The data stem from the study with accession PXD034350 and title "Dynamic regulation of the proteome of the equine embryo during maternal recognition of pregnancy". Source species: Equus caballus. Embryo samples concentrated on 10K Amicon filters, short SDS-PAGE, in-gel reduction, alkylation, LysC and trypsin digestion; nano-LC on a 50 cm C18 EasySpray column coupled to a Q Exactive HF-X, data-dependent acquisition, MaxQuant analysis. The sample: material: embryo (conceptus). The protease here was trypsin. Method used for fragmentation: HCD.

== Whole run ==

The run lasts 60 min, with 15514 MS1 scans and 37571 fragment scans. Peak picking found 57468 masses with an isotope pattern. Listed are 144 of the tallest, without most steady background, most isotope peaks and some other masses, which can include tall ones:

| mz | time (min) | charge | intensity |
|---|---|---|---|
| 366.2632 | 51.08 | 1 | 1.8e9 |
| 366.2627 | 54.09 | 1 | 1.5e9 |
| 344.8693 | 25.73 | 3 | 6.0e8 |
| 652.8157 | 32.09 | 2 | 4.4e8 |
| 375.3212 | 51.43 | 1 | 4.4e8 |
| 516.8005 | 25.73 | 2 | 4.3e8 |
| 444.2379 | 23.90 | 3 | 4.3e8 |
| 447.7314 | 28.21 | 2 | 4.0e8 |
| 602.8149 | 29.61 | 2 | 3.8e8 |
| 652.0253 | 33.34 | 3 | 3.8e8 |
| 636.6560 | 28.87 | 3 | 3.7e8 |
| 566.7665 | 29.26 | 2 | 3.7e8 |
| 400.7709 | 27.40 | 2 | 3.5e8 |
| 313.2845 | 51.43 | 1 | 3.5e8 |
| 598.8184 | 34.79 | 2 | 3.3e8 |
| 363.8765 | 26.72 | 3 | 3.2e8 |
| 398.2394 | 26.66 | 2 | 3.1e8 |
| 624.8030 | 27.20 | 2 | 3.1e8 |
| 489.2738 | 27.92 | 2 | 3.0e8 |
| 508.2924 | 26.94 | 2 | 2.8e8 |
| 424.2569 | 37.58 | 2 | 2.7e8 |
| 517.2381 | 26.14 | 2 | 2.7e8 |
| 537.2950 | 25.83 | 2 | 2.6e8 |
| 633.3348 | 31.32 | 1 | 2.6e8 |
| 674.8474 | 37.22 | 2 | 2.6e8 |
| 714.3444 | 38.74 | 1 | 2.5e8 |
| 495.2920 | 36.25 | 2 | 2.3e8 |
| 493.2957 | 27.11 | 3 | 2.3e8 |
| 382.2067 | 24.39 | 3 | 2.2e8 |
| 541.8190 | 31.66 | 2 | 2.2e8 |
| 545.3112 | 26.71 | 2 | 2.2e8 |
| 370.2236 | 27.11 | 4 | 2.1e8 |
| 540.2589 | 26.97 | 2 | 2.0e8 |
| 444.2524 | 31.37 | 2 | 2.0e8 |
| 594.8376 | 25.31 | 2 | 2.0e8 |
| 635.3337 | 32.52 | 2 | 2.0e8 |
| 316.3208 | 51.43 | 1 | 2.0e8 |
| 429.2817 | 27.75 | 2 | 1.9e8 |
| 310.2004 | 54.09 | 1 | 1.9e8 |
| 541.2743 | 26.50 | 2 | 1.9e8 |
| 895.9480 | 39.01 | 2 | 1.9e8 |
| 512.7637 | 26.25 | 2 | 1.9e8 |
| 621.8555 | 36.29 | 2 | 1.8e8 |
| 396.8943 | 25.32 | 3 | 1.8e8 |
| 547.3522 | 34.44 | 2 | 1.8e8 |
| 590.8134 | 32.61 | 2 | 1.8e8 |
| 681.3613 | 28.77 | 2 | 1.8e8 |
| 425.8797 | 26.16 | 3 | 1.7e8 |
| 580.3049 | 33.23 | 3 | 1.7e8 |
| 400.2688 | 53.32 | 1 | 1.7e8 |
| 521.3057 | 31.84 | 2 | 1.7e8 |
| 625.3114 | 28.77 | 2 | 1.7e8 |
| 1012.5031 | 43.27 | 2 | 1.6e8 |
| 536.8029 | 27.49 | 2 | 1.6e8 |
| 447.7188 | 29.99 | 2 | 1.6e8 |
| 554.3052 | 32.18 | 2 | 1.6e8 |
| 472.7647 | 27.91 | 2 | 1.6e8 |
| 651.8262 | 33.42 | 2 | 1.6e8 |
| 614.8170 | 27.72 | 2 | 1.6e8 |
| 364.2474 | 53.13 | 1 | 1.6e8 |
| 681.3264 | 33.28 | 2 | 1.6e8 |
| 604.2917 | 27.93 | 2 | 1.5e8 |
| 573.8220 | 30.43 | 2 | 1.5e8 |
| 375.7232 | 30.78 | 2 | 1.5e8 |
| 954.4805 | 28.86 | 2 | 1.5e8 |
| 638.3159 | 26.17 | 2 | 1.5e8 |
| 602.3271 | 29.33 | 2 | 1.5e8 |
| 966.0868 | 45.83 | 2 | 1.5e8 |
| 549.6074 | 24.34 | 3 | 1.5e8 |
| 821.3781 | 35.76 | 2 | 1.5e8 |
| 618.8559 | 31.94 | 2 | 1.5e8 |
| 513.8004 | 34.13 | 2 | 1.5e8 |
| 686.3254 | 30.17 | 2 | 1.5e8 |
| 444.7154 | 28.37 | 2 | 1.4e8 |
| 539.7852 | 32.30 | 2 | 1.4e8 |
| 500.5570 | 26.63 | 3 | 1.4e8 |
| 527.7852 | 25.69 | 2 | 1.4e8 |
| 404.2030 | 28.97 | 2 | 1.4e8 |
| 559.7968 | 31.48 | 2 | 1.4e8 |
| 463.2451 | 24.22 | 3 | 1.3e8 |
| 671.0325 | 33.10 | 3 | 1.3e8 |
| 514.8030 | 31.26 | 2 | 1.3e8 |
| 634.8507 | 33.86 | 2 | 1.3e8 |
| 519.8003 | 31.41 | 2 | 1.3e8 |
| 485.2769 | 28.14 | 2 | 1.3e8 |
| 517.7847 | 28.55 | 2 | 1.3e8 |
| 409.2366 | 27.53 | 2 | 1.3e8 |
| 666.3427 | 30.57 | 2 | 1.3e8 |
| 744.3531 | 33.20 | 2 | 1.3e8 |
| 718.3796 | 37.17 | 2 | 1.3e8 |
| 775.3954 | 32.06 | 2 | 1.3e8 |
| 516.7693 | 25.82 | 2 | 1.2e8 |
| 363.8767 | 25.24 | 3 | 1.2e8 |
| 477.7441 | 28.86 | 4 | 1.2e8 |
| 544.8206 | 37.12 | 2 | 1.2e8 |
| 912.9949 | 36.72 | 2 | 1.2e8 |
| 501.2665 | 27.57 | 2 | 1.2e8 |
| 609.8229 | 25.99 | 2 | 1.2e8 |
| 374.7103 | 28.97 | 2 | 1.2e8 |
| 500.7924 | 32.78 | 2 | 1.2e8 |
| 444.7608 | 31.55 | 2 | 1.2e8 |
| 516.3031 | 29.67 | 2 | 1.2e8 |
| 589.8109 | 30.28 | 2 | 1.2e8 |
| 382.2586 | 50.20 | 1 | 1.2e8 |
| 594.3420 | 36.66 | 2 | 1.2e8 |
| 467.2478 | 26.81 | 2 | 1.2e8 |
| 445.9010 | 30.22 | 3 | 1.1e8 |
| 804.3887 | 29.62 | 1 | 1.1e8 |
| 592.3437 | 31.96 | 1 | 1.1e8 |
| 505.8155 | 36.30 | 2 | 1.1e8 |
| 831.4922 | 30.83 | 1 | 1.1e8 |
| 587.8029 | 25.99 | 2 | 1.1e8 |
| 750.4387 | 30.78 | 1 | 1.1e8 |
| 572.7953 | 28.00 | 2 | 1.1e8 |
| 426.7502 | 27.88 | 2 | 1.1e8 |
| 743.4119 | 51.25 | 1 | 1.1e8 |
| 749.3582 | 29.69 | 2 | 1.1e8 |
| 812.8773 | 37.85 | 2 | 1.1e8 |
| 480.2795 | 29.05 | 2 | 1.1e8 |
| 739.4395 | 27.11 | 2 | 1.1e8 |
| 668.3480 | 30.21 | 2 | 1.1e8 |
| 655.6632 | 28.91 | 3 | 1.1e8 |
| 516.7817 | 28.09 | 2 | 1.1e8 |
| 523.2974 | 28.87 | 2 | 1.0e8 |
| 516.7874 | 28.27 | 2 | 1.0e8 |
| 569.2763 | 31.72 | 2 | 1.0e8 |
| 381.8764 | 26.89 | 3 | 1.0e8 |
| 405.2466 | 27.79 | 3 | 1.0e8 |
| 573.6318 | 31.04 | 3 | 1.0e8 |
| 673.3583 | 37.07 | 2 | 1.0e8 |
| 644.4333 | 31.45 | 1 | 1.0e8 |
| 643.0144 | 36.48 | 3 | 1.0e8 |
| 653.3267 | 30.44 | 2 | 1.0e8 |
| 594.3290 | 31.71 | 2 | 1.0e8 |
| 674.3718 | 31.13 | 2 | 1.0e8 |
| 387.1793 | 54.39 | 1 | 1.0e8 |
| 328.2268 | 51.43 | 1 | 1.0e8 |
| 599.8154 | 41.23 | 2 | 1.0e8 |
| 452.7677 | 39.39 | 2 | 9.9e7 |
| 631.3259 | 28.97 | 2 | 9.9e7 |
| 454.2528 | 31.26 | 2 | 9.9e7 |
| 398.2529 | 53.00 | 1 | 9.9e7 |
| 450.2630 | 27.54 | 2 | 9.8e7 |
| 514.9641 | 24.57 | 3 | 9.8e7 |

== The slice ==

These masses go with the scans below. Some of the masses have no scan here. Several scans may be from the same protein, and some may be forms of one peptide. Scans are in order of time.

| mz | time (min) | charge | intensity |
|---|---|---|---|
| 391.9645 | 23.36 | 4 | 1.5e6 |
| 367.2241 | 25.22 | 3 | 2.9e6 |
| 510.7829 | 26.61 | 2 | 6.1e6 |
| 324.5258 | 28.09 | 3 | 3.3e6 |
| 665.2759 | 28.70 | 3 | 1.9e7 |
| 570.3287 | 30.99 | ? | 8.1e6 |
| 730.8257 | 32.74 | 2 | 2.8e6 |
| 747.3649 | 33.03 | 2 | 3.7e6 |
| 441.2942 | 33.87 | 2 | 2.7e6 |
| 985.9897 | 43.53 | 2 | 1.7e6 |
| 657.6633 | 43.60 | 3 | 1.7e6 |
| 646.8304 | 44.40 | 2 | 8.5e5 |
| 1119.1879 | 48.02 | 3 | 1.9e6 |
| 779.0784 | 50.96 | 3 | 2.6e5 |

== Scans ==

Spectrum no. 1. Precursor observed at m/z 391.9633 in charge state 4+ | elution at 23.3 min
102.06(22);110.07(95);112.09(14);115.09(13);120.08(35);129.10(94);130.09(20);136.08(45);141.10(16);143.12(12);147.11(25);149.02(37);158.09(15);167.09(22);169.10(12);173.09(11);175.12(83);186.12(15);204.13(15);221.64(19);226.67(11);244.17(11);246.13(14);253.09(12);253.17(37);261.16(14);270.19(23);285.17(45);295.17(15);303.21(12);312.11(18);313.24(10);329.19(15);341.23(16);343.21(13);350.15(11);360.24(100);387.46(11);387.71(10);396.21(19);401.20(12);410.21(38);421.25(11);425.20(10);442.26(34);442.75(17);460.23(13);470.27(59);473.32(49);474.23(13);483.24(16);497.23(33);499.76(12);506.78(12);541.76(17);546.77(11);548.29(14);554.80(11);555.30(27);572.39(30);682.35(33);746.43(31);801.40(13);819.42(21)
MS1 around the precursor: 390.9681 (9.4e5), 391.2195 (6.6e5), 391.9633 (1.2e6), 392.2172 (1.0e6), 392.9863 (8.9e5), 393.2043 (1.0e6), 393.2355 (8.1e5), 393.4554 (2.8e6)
Interpretation: unidentified

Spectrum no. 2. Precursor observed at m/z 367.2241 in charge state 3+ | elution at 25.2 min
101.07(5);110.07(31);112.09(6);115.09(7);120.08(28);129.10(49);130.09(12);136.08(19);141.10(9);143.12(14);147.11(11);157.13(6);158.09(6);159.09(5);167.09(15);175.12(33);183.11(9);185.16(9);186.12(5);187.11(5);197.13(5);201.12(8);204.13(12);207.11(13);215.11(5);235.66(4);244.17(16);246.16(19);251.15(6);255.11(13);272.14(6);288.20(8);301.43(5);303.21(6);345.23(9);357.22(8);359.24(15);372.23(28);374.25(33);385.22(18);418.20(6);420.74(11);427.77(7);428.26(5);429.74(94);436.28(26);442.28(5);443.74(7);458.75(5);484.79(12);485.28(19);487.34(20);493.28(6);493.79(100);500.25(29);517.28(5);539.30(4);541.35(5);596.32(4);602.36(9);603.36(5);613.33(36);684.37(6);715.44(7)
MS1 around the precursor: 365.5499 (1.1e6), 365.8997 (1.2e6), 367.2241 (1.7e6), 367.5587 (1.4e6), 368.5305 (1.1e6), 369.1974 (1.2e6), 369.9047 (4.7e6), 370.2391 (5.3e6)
Interpretation: LDRLDLARK
P(correct): 99%
Assigned peaks: {"112.09": "Imm-R-NH3", "129.10": "y1-H2O", "130.09": "y1-NH3", "147.11": "y1", "201.12": "a2", "235.66": "y4-NH3++", "244.17": "y4++", "303.21": "y2", "357.22": "a3", "374.25": "y3", "385.22": "b3", "427.77": "y7-NH3++", "436.28": "y7++", "484.79": "y8-H2O++", "485.28": "y8-NH3++", "487.34": "y4", "493.79": "y8++", "500.25": "int DRLD", "602.36": "y5", "613.33": "b5", "715.44": "y6"}

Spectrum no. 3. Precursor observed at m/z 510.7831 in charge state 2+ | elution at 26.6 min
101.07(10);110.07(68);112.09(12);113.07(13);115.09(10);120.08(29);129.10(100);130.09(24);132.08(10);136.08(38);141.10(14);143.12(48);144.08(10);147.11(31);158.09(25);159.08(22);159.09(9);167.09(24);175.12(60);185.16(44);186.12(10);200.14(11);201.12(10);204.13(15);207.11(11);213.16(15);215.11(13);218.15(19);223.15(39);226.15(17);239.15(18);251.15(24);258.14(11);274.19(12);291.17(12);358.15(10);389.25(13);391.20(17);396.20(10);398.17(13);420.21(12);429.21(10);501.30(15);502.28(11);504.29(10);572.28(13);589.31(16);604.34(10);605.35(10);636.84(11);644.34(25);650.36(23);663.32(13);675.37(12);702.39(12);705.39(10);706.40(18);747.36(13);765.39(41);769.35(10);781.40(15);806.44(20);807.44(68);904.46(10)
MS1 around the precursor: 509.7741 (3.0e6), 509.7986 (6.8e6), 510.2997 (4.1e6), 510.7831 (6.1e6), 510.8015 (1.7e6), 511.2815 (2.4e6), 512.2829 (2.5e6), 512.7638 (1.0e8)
Interpretation: VRDAFLSGR
P(correct): 99%
Assigned peaks: {"112.09": "Imm-R-NH3", "120.08": "Imm-F", "158.09": "y1-NH3", "175.12": "y1", "215.11": "y2-NH3", "239.15": "b2-NH3", "502.28": "precursor-NH3++", "572.28": "b5-NH3", "589.31": "b5", "650.36": "y6", "702.39": "b6", "765.39": "y7", "904.46": "y8-NH3"}

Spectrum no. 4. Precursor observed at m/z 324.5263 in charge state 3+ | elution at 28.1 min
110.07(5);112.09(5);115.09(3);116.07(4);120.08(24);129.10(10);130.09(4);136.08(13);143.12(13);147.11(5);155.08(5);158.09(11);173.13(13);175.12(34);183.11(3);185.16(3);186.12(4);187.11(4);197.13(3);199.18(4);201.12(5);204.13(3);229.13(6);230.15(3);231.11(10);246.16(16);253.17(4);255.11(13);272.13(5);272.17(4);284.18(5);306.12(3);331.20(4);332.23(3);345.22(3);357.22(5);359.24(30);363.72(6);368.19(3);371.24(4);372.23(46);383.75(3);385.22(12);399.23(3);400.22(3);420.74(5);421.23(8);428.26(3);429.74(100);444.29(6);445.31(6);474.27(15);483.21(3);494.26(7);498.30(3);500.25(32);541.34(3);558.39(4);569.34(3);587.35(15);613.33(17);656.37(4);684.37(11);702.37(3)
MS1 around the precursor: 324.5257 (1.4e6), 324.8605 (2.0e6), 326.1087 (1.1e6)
Against scan 2, the neutral mass is about 128.09 Da lighter. Shared peaks include that scan's b3 and b5. Shifted by that mass: that scan's y2 to 175.12 (y1 here), y3 to 246.16 (y2 here), y4 to 359.24 (y3 here), y5 to 474.27 (y4 here), y6 to 587.35 (y5 here).
Interpretation: LDRLDLAR
P(correct): 99%
Assigned peaks: {"112.09": "Imm-R-NH3", "158.09": "y1-NH3", "175.12": "y1", "201.12": "a2", "229.13": "y2-NH3", "246.16": "y2", "272.13": "int DR", "357.22": "a3", "359.24": "y3", "368.19": "b3-NH3", "372.23": "y6++", "385.22": "b3", "420.74": "y7-H2O++", "421.23": "y7-NH3++", "429.74": "y7++", "474.27": "y4", "498.30": "b4", "500.25": "int DRLD", "569.34": "y5-H2O", "587.35": "y5", "613.33": "b5"}

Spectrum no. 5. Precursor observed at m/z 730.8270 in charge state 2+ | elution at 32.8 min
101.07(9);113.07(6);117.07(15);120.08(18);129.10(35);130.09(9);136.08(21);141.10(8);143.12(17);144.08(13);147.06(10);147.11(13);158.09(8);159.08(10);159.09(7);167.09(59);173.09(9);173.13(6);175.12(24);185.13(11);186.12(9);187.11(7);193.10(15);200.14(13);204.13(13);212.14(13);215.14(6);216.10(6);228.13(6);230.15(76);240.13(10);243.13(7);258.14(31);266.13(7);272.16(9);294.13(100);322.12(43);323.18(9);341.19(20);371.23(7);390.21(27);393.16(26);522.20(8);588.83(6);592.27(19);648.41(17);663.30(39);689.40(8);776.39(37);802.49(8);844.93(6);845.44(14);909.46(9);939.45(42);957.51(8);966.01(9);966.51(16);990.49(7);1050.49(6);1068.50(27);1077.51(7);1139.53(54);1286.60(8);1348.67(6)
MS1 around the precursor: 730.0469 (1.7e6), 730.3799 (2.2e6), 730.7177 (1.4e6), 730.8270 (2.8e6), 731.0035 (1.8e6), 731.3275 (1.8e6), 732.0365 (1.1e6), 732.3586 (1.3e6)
Interpretation: [Carbamyl]-MFAEYLASDSQR
P(correct): 85%
Assigned peaks: {"101.07": "Imm-Q", "120.08": "Imm-F", "136.08": "Imm-Y", "147.06": "a1", "158.09": "y1-NH3", "159.08": "int AS", "175.12": "y1", "185.13": "int LA", "216.10": "int SQ", "272.16": "int LAS", "294.13": "a2", "322.12": "b2", "390.21": "y3", "393.16": "b3", "522.20": "b4", "592.27": "y5", "663.30": "y6", "776.39": "y7", "939.45": "y8", "1050.49": "y9-H2O", "1068.50": "y9", "1139.53": "y10", "1286.60": "y11"}

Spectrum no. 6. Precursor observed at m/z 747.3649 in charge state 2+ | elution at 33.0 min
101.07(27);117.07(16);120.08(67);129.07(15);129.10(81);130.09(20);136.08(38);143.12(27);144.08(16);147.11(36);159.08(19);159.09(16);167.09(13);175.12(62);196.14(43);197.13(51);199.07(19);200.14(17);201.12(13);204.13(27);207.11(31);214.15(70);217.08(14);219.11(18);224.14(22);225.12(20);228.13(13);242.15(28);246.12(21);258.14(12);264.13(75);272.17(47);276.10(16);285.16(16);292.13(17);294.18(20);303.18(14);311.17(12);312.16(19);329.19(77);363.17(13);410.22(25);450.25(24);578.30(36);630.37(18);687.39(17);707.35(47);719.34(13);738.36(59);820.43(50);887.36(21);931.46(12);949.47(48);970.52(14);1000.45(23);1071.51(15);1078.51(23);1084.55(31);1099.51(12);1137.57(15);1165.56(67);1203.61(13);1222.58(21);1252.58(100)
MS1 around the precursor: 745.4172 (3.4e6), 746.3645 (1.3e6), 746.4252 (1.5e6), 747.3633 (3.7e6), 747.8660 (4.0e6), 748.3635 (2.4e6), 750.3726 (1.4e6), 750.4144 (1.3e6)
Interpretation: QLSSEELEQFQR
P(correct): 99%
Assigned peaks: {"101.07": "a1", "120.08": "Imm-F", "175.12": "y1", "199.07": "int SE-H2O", "201.12": "int LS", "214.15": "a2", "217.08": "int SE", "224.14": "b2-H2O", "225.12": "b2-NH3", "242.15": "b2", "303.18": "y2", "311.17": "b3-H2O", "312.16": "b3-NH3", "450.25": "y3", "578.30": "y4", "707.35": "y5", "738.36": "precursor-H2O++", "820.43": "y6", "931.46": "y7-H2O", "949.47": "y7", "1078.51": "y8", "1165.56": "y9", "1252.58": "y10"}

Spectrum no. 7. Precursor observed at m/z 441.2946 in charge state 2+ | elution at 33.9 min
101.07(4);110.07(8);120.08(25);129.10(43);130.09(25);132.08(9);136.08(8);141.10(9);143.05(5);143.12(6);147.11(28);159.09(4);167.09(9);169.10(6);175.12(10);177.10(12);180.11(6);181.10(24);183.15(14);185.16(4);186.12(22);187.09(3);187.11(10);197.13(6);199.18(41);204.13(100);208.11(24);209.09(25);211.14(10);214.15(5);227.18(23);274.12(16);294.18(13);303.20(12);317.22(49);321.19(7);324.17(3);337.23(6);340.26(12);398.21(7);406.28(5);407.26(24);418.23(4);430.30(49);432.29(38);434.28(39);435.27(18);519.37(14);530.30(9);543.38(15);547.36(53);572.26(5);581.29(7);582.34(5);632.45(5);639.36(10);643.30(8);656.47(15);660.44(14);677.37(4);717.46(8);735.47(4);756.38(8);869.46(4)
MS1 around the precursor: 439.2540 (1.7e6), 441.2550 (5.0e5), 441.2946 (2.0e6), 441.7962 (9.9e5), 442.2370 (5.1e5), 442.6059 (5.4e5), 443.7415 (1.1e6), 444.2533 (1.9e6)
Interpretation: QPLIIIGK
P(correct): 99%
Assigned peaks: {"101.07": "a1", "129.10": "y1-H2O", "130.09": "y1-NH3", "147.11": "y1", "183.15": "int PL-CO", "186.12": "y2-H2O", "187.11": "y2-NH3", "199.18": "int LI-CO", "204.13": "y2", "208.11": "b2-H2O", "209.09": "b2-NH3", "211.14": "int PL", "227.18": "int LI", "317.22": "y3", "321.19": "b3-H2O", "340.26": "int LII", "430.30": "y4", "432.29": "precursor-H2O++", "434.28": "b4-H2O", "543.38": "y5", "547.36": "b5-H2O", "656.47": "y6", "660.44": "b6-H2O", "717.46": "b7-H2O", "735.47": "b7"}

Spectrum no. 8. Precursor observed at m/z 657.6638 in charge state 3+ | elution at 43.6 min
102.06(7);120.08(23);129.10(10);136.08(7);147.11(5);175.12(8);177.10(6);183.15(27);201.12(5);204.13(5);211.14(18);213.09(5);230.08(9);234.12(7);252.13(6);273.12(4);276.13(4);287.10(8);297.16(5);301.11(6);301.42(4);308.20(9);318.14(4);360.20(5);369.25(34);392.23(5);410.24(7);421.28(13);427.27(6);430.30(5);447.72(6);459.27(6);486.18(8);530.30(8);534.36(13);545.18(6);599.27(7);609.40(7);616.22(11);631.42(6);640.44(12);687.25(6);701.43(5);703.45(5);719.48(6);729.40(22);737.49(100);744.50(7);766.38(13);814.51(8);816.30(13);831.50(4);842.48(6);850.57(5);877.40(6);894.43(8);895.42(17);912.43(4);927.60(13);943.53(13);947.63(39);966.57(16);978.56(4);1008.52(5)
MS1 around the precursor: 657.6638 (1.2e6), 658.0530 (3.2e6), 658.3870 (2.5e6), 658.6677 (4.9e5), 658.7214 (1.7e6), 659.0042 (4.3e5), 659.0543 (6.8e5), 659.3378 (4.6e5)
Interpretation: [Carbamidomethyl]-NEEDAAELVTLAQAVNAR
P(correct): 50%
Next best: NE[Carbamidomethyl]EDAAELVTLAQAVNAR 20%
Localization is not certain.
Assigned peaks, assuming the first: {"102.06": "Imm-E", "175.12": "y1", "273.12": "a2", "301.11": "b2", "360.20": "y3", "459.27": "y4", "530.30": "y5", "545.18": "b4", "616.22": "b5", "687.25": "b6", "729.40": "y7", "816.30": "b7", "842.48": "y8", "943.53": "y9"}

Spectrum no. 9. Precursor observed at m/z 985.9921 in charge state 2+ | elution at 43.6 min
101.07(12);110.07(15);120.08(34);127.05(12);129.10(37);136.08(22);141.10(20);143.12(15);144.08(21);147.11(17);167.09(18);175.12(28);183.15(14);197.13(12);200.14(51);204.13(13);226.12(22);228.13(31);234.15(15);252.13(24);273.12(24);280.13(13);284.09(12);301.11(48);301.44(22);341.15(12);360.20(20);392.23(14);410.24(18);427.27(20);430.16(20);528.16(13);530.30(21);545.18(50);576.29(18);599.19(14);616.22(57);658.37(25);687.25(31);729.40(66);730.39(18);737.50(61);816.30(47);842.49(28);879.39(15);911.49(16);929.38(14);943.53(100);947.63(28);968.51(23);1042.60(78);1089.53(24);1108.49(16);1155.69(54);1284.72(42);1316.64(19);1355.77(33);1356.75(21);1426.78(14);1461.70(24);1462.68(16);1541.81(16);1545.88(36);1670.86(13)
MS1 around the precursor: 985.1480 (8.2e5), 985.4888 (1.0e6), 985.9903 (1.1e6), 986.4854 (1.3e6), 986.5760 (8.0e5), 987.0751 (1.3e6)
Interpretation: NE[Carbamidomethyl]EDAAELVTLAQAVNAR
P(correct): 55%
Next best: [Carbamidomethyl]-NEEDAAELVTLAQAVNAR 15%
Localization is not certain.
Assigned peaks, assuming the first: {"101.07": "Imm-Q", "175.12": "y1", "273.12": "a2", "284.09": "b2-NH3", "301.11": "b2", "360.20": "y3", "430.16": "b3", "528.16": "b4-NH3", "530.30": "y5", "545.18": "b4", "599.19": "b5-NH3", "616.22": "b5", "658.37": "y6", "687.25": "b6", "729.40": "y7", "816.30": "b7", "842.49": "y8", "929.38": "b8", "943.53": "y9", "1042.60": "y10", "1155.69": "y11", "1284.72": "y12", "1355.77": "y13", "1426.78": "y14", "1541.81": "y15", "1670.86": "y16"}

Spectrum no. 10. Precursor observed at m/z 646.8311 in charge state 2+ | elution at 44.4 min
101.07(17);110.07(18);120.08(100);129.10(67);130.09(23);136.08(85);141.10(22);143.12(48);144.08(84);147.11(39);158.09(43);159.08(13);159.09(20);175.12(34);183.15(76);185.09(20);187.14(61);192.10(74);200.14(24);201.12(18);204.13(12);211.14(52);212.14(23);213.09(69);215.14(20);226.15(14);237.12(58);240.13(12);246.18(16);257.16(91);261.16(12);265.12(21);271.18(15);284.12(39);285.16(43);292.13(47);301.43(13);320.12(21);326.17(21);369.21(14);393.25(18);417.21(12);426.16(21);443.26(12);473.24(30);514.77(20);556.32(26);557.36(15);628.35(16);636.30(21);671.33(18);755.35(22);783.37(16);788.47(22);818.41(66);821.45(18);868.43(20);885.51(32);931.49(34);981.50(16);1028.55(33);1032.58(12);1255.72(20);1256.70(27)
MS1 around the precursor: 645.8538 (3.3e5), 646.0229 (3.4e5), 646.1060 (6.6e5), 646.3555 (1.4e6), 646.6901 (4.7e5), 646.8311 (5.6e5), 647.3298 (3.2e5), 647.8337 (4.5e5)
Interpretation: YTPLFDYFVK
P(correct): 99%
Assigned peaks: {"120.08": "Imm-F", "129.10": "y1-H2O", "130.09": "y1-NH3", "136.08": "Imm-Y", "147.11": "y1", "237.12": "a2", "246.18": "y2", "265.12": "b2", "393.25": "y3", "426.16": "int FDY", "473.24": "int PLFD", "514.77": "y8++", "556.32": "y4", "671.33": "y5", "783.37": "int PLFDYF", "818.41": "y6", "931.49": "y7", "1028.55": "y8"}

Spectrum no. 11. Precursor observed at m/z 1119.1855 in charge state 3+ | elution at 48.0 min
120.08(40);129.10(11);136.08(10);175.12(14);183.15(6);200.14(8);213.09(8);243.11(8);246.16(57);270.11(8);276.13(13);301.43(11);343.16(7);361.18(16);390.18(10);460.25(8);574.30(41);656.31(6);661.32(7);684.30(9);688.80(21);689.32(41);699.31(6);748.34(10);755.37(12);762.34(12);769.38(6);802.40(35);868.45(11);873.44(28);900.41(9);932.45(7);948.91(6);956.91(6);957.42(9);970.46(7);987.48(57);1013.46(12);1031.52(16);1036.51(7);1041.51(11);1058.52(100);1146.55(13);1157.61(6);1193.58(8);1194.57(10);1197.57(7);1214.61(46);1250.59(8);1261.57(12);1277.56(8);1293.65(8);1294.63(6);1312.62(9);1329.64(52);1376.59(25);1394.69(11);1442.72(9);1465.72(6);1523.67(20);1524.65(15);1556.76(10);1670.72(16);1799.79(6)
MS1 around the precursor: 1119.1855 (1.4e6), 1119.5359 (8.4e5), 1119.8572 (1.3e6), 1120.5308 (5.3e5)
Interpretation: VGPDTERIYDDDFFQNLDGVANALDNVDAR via the M+1 peak
P(correct): 90%
Assigned peaks: {"120.08": "Imm-F", "129.10": "a2", "136.08": "Imm-Y", "175.12": "y1", "213.09": "int PD", "243.11": "int QN", "246.16": "y2", "270.11": "int GPD", "276.13": "int FQ", "343.16": "int NLD", "361.18": "y3", "390.18": "int FQN", "460.25": "y4", "574.30": "y5", "688.80": "b12++", "689.32": "y6", "755.37": "b7", "762.34": "b13++", "802.40": "y7", "868.45": "b8", "873.44": "y8", "956.91": "b16++", "970.46": "y9-NH3", "987.48": "y9", "1013.46": "b17++", "1031.52": "b9", "1058.52": "y10", "1146.55": "b10", "1214.61": "y12", "1261.57": "b11", "1312.62": "y13-NH3", "1329.64": "y13", "1376.59": "b12", "1442.72": "y14", "1523.67": "b13", "1556.76": "y15", "1670.72": "b14"}

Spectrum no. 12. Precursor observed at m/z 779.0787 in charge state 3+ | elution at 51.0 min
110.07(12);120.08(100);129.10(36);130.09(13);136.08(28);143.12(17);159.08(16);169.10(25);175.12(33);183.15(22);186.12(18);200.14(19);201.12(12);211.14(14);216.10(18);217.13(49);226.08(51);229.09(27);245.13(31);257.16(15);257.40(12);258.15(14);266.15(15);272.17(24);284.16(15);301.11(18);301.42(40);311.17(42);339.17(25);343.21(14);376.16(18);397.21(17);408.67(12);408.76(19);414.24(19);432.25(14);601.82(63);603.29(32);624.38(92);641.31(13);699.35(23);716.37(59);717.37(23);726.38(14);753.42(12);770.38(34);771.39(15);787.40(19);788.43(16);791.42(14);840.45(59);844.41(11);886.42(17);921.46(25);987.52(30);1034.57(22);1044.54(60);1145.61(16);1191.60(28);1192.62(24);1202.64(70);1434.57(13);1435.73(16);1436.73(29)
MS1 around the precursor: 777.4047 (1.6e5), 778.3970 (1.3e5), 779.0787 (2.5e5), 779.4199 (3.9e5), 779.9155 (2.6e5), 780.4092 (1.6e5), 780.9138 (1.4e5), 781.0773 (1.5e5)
Interpretation: [Carbamidomethyl]-NGFLNLALPFFGFSEPLAAPR
P(correct): 60%
Assigned peaks: {"120.08": "Imm-F", "169.10": "int AP", "175.12": "y1", "183.15": "int LP-CO", "211.14": "int LP", "217.13": "int PF-CO", "229.09": "b2", "245.13": "int PF", "272.17": "y2", "343.21": "y3", "376.16": "b3", "414.24": "y4", "603.29": "b5", "624.38": "y6", "699.35": "b6-NH3", "716.37": "b6", "753.42": "y7", "770.38": "b7-NH3", "787.40": "b7", "840.45": "y8", "987.52": "y9", "1044.54": "y10", "1191.60": "y11", "1435.73": "y13"}

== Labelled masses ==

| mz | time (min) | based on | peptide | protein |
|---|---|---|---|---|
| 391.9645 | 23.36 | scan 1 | no label | - |
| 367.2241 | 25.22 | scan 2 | LDRLDLARK | COPE |
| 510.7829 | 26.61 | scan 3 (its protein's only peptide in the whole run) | VRDAFLSGR | ALDH3A2 (rests on one peptide) |
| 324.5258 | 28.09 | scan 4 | LDRLDLAR | COPE |
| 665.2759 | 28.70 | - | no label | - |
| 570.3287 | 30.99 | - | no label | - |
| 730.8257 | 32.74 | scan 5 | [Carbamyl]-MFAEYLASDSQR | COPE |
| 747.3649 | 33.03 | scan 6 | QLSSEELEQFQR | IARS1 |
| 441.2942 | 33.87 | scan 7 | QPLIIIGK | HACL1 |
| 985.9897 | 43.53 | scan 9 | NE[Carbamidomethyl]EDAAELVTLAQAVNAR (uncertain) | UBA1, if the peptide is right |
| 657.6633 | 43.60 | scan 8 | [Carbamidomethyl]-NEEDAAELVTLAQAVNAR (uncertain) | UBA1, if the peptide is right |
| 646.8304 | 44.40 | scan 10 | YTPLFDYFVK | IARS1 |
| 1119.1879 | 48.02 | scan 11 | VGPDTERIYDDDFFQNLDGVANALDNVDAR via the M+1 peak | UBA1 |
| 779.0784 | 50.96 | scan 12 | [Carbamidomethyl]-NGFLNLALPFFGFSEPLAAPR (uncertain) | UBA1, if the peptide is right |

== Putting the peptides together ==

- Scans 2, 4 and 5: 3 peptides of Coatomer subunit epsilon (COPE, A0A5F5Q1L4). These scans cover residues 82-93 and 155-163 of its 277 residues.
- Scans 6 and 10: 2 peptides of Isoleucine--tRNA ligase, cytoplasmic (IARS1, A0A5F5PJ23). These scans cover residues 482-491 and 1111-1122 of its 1455 residues.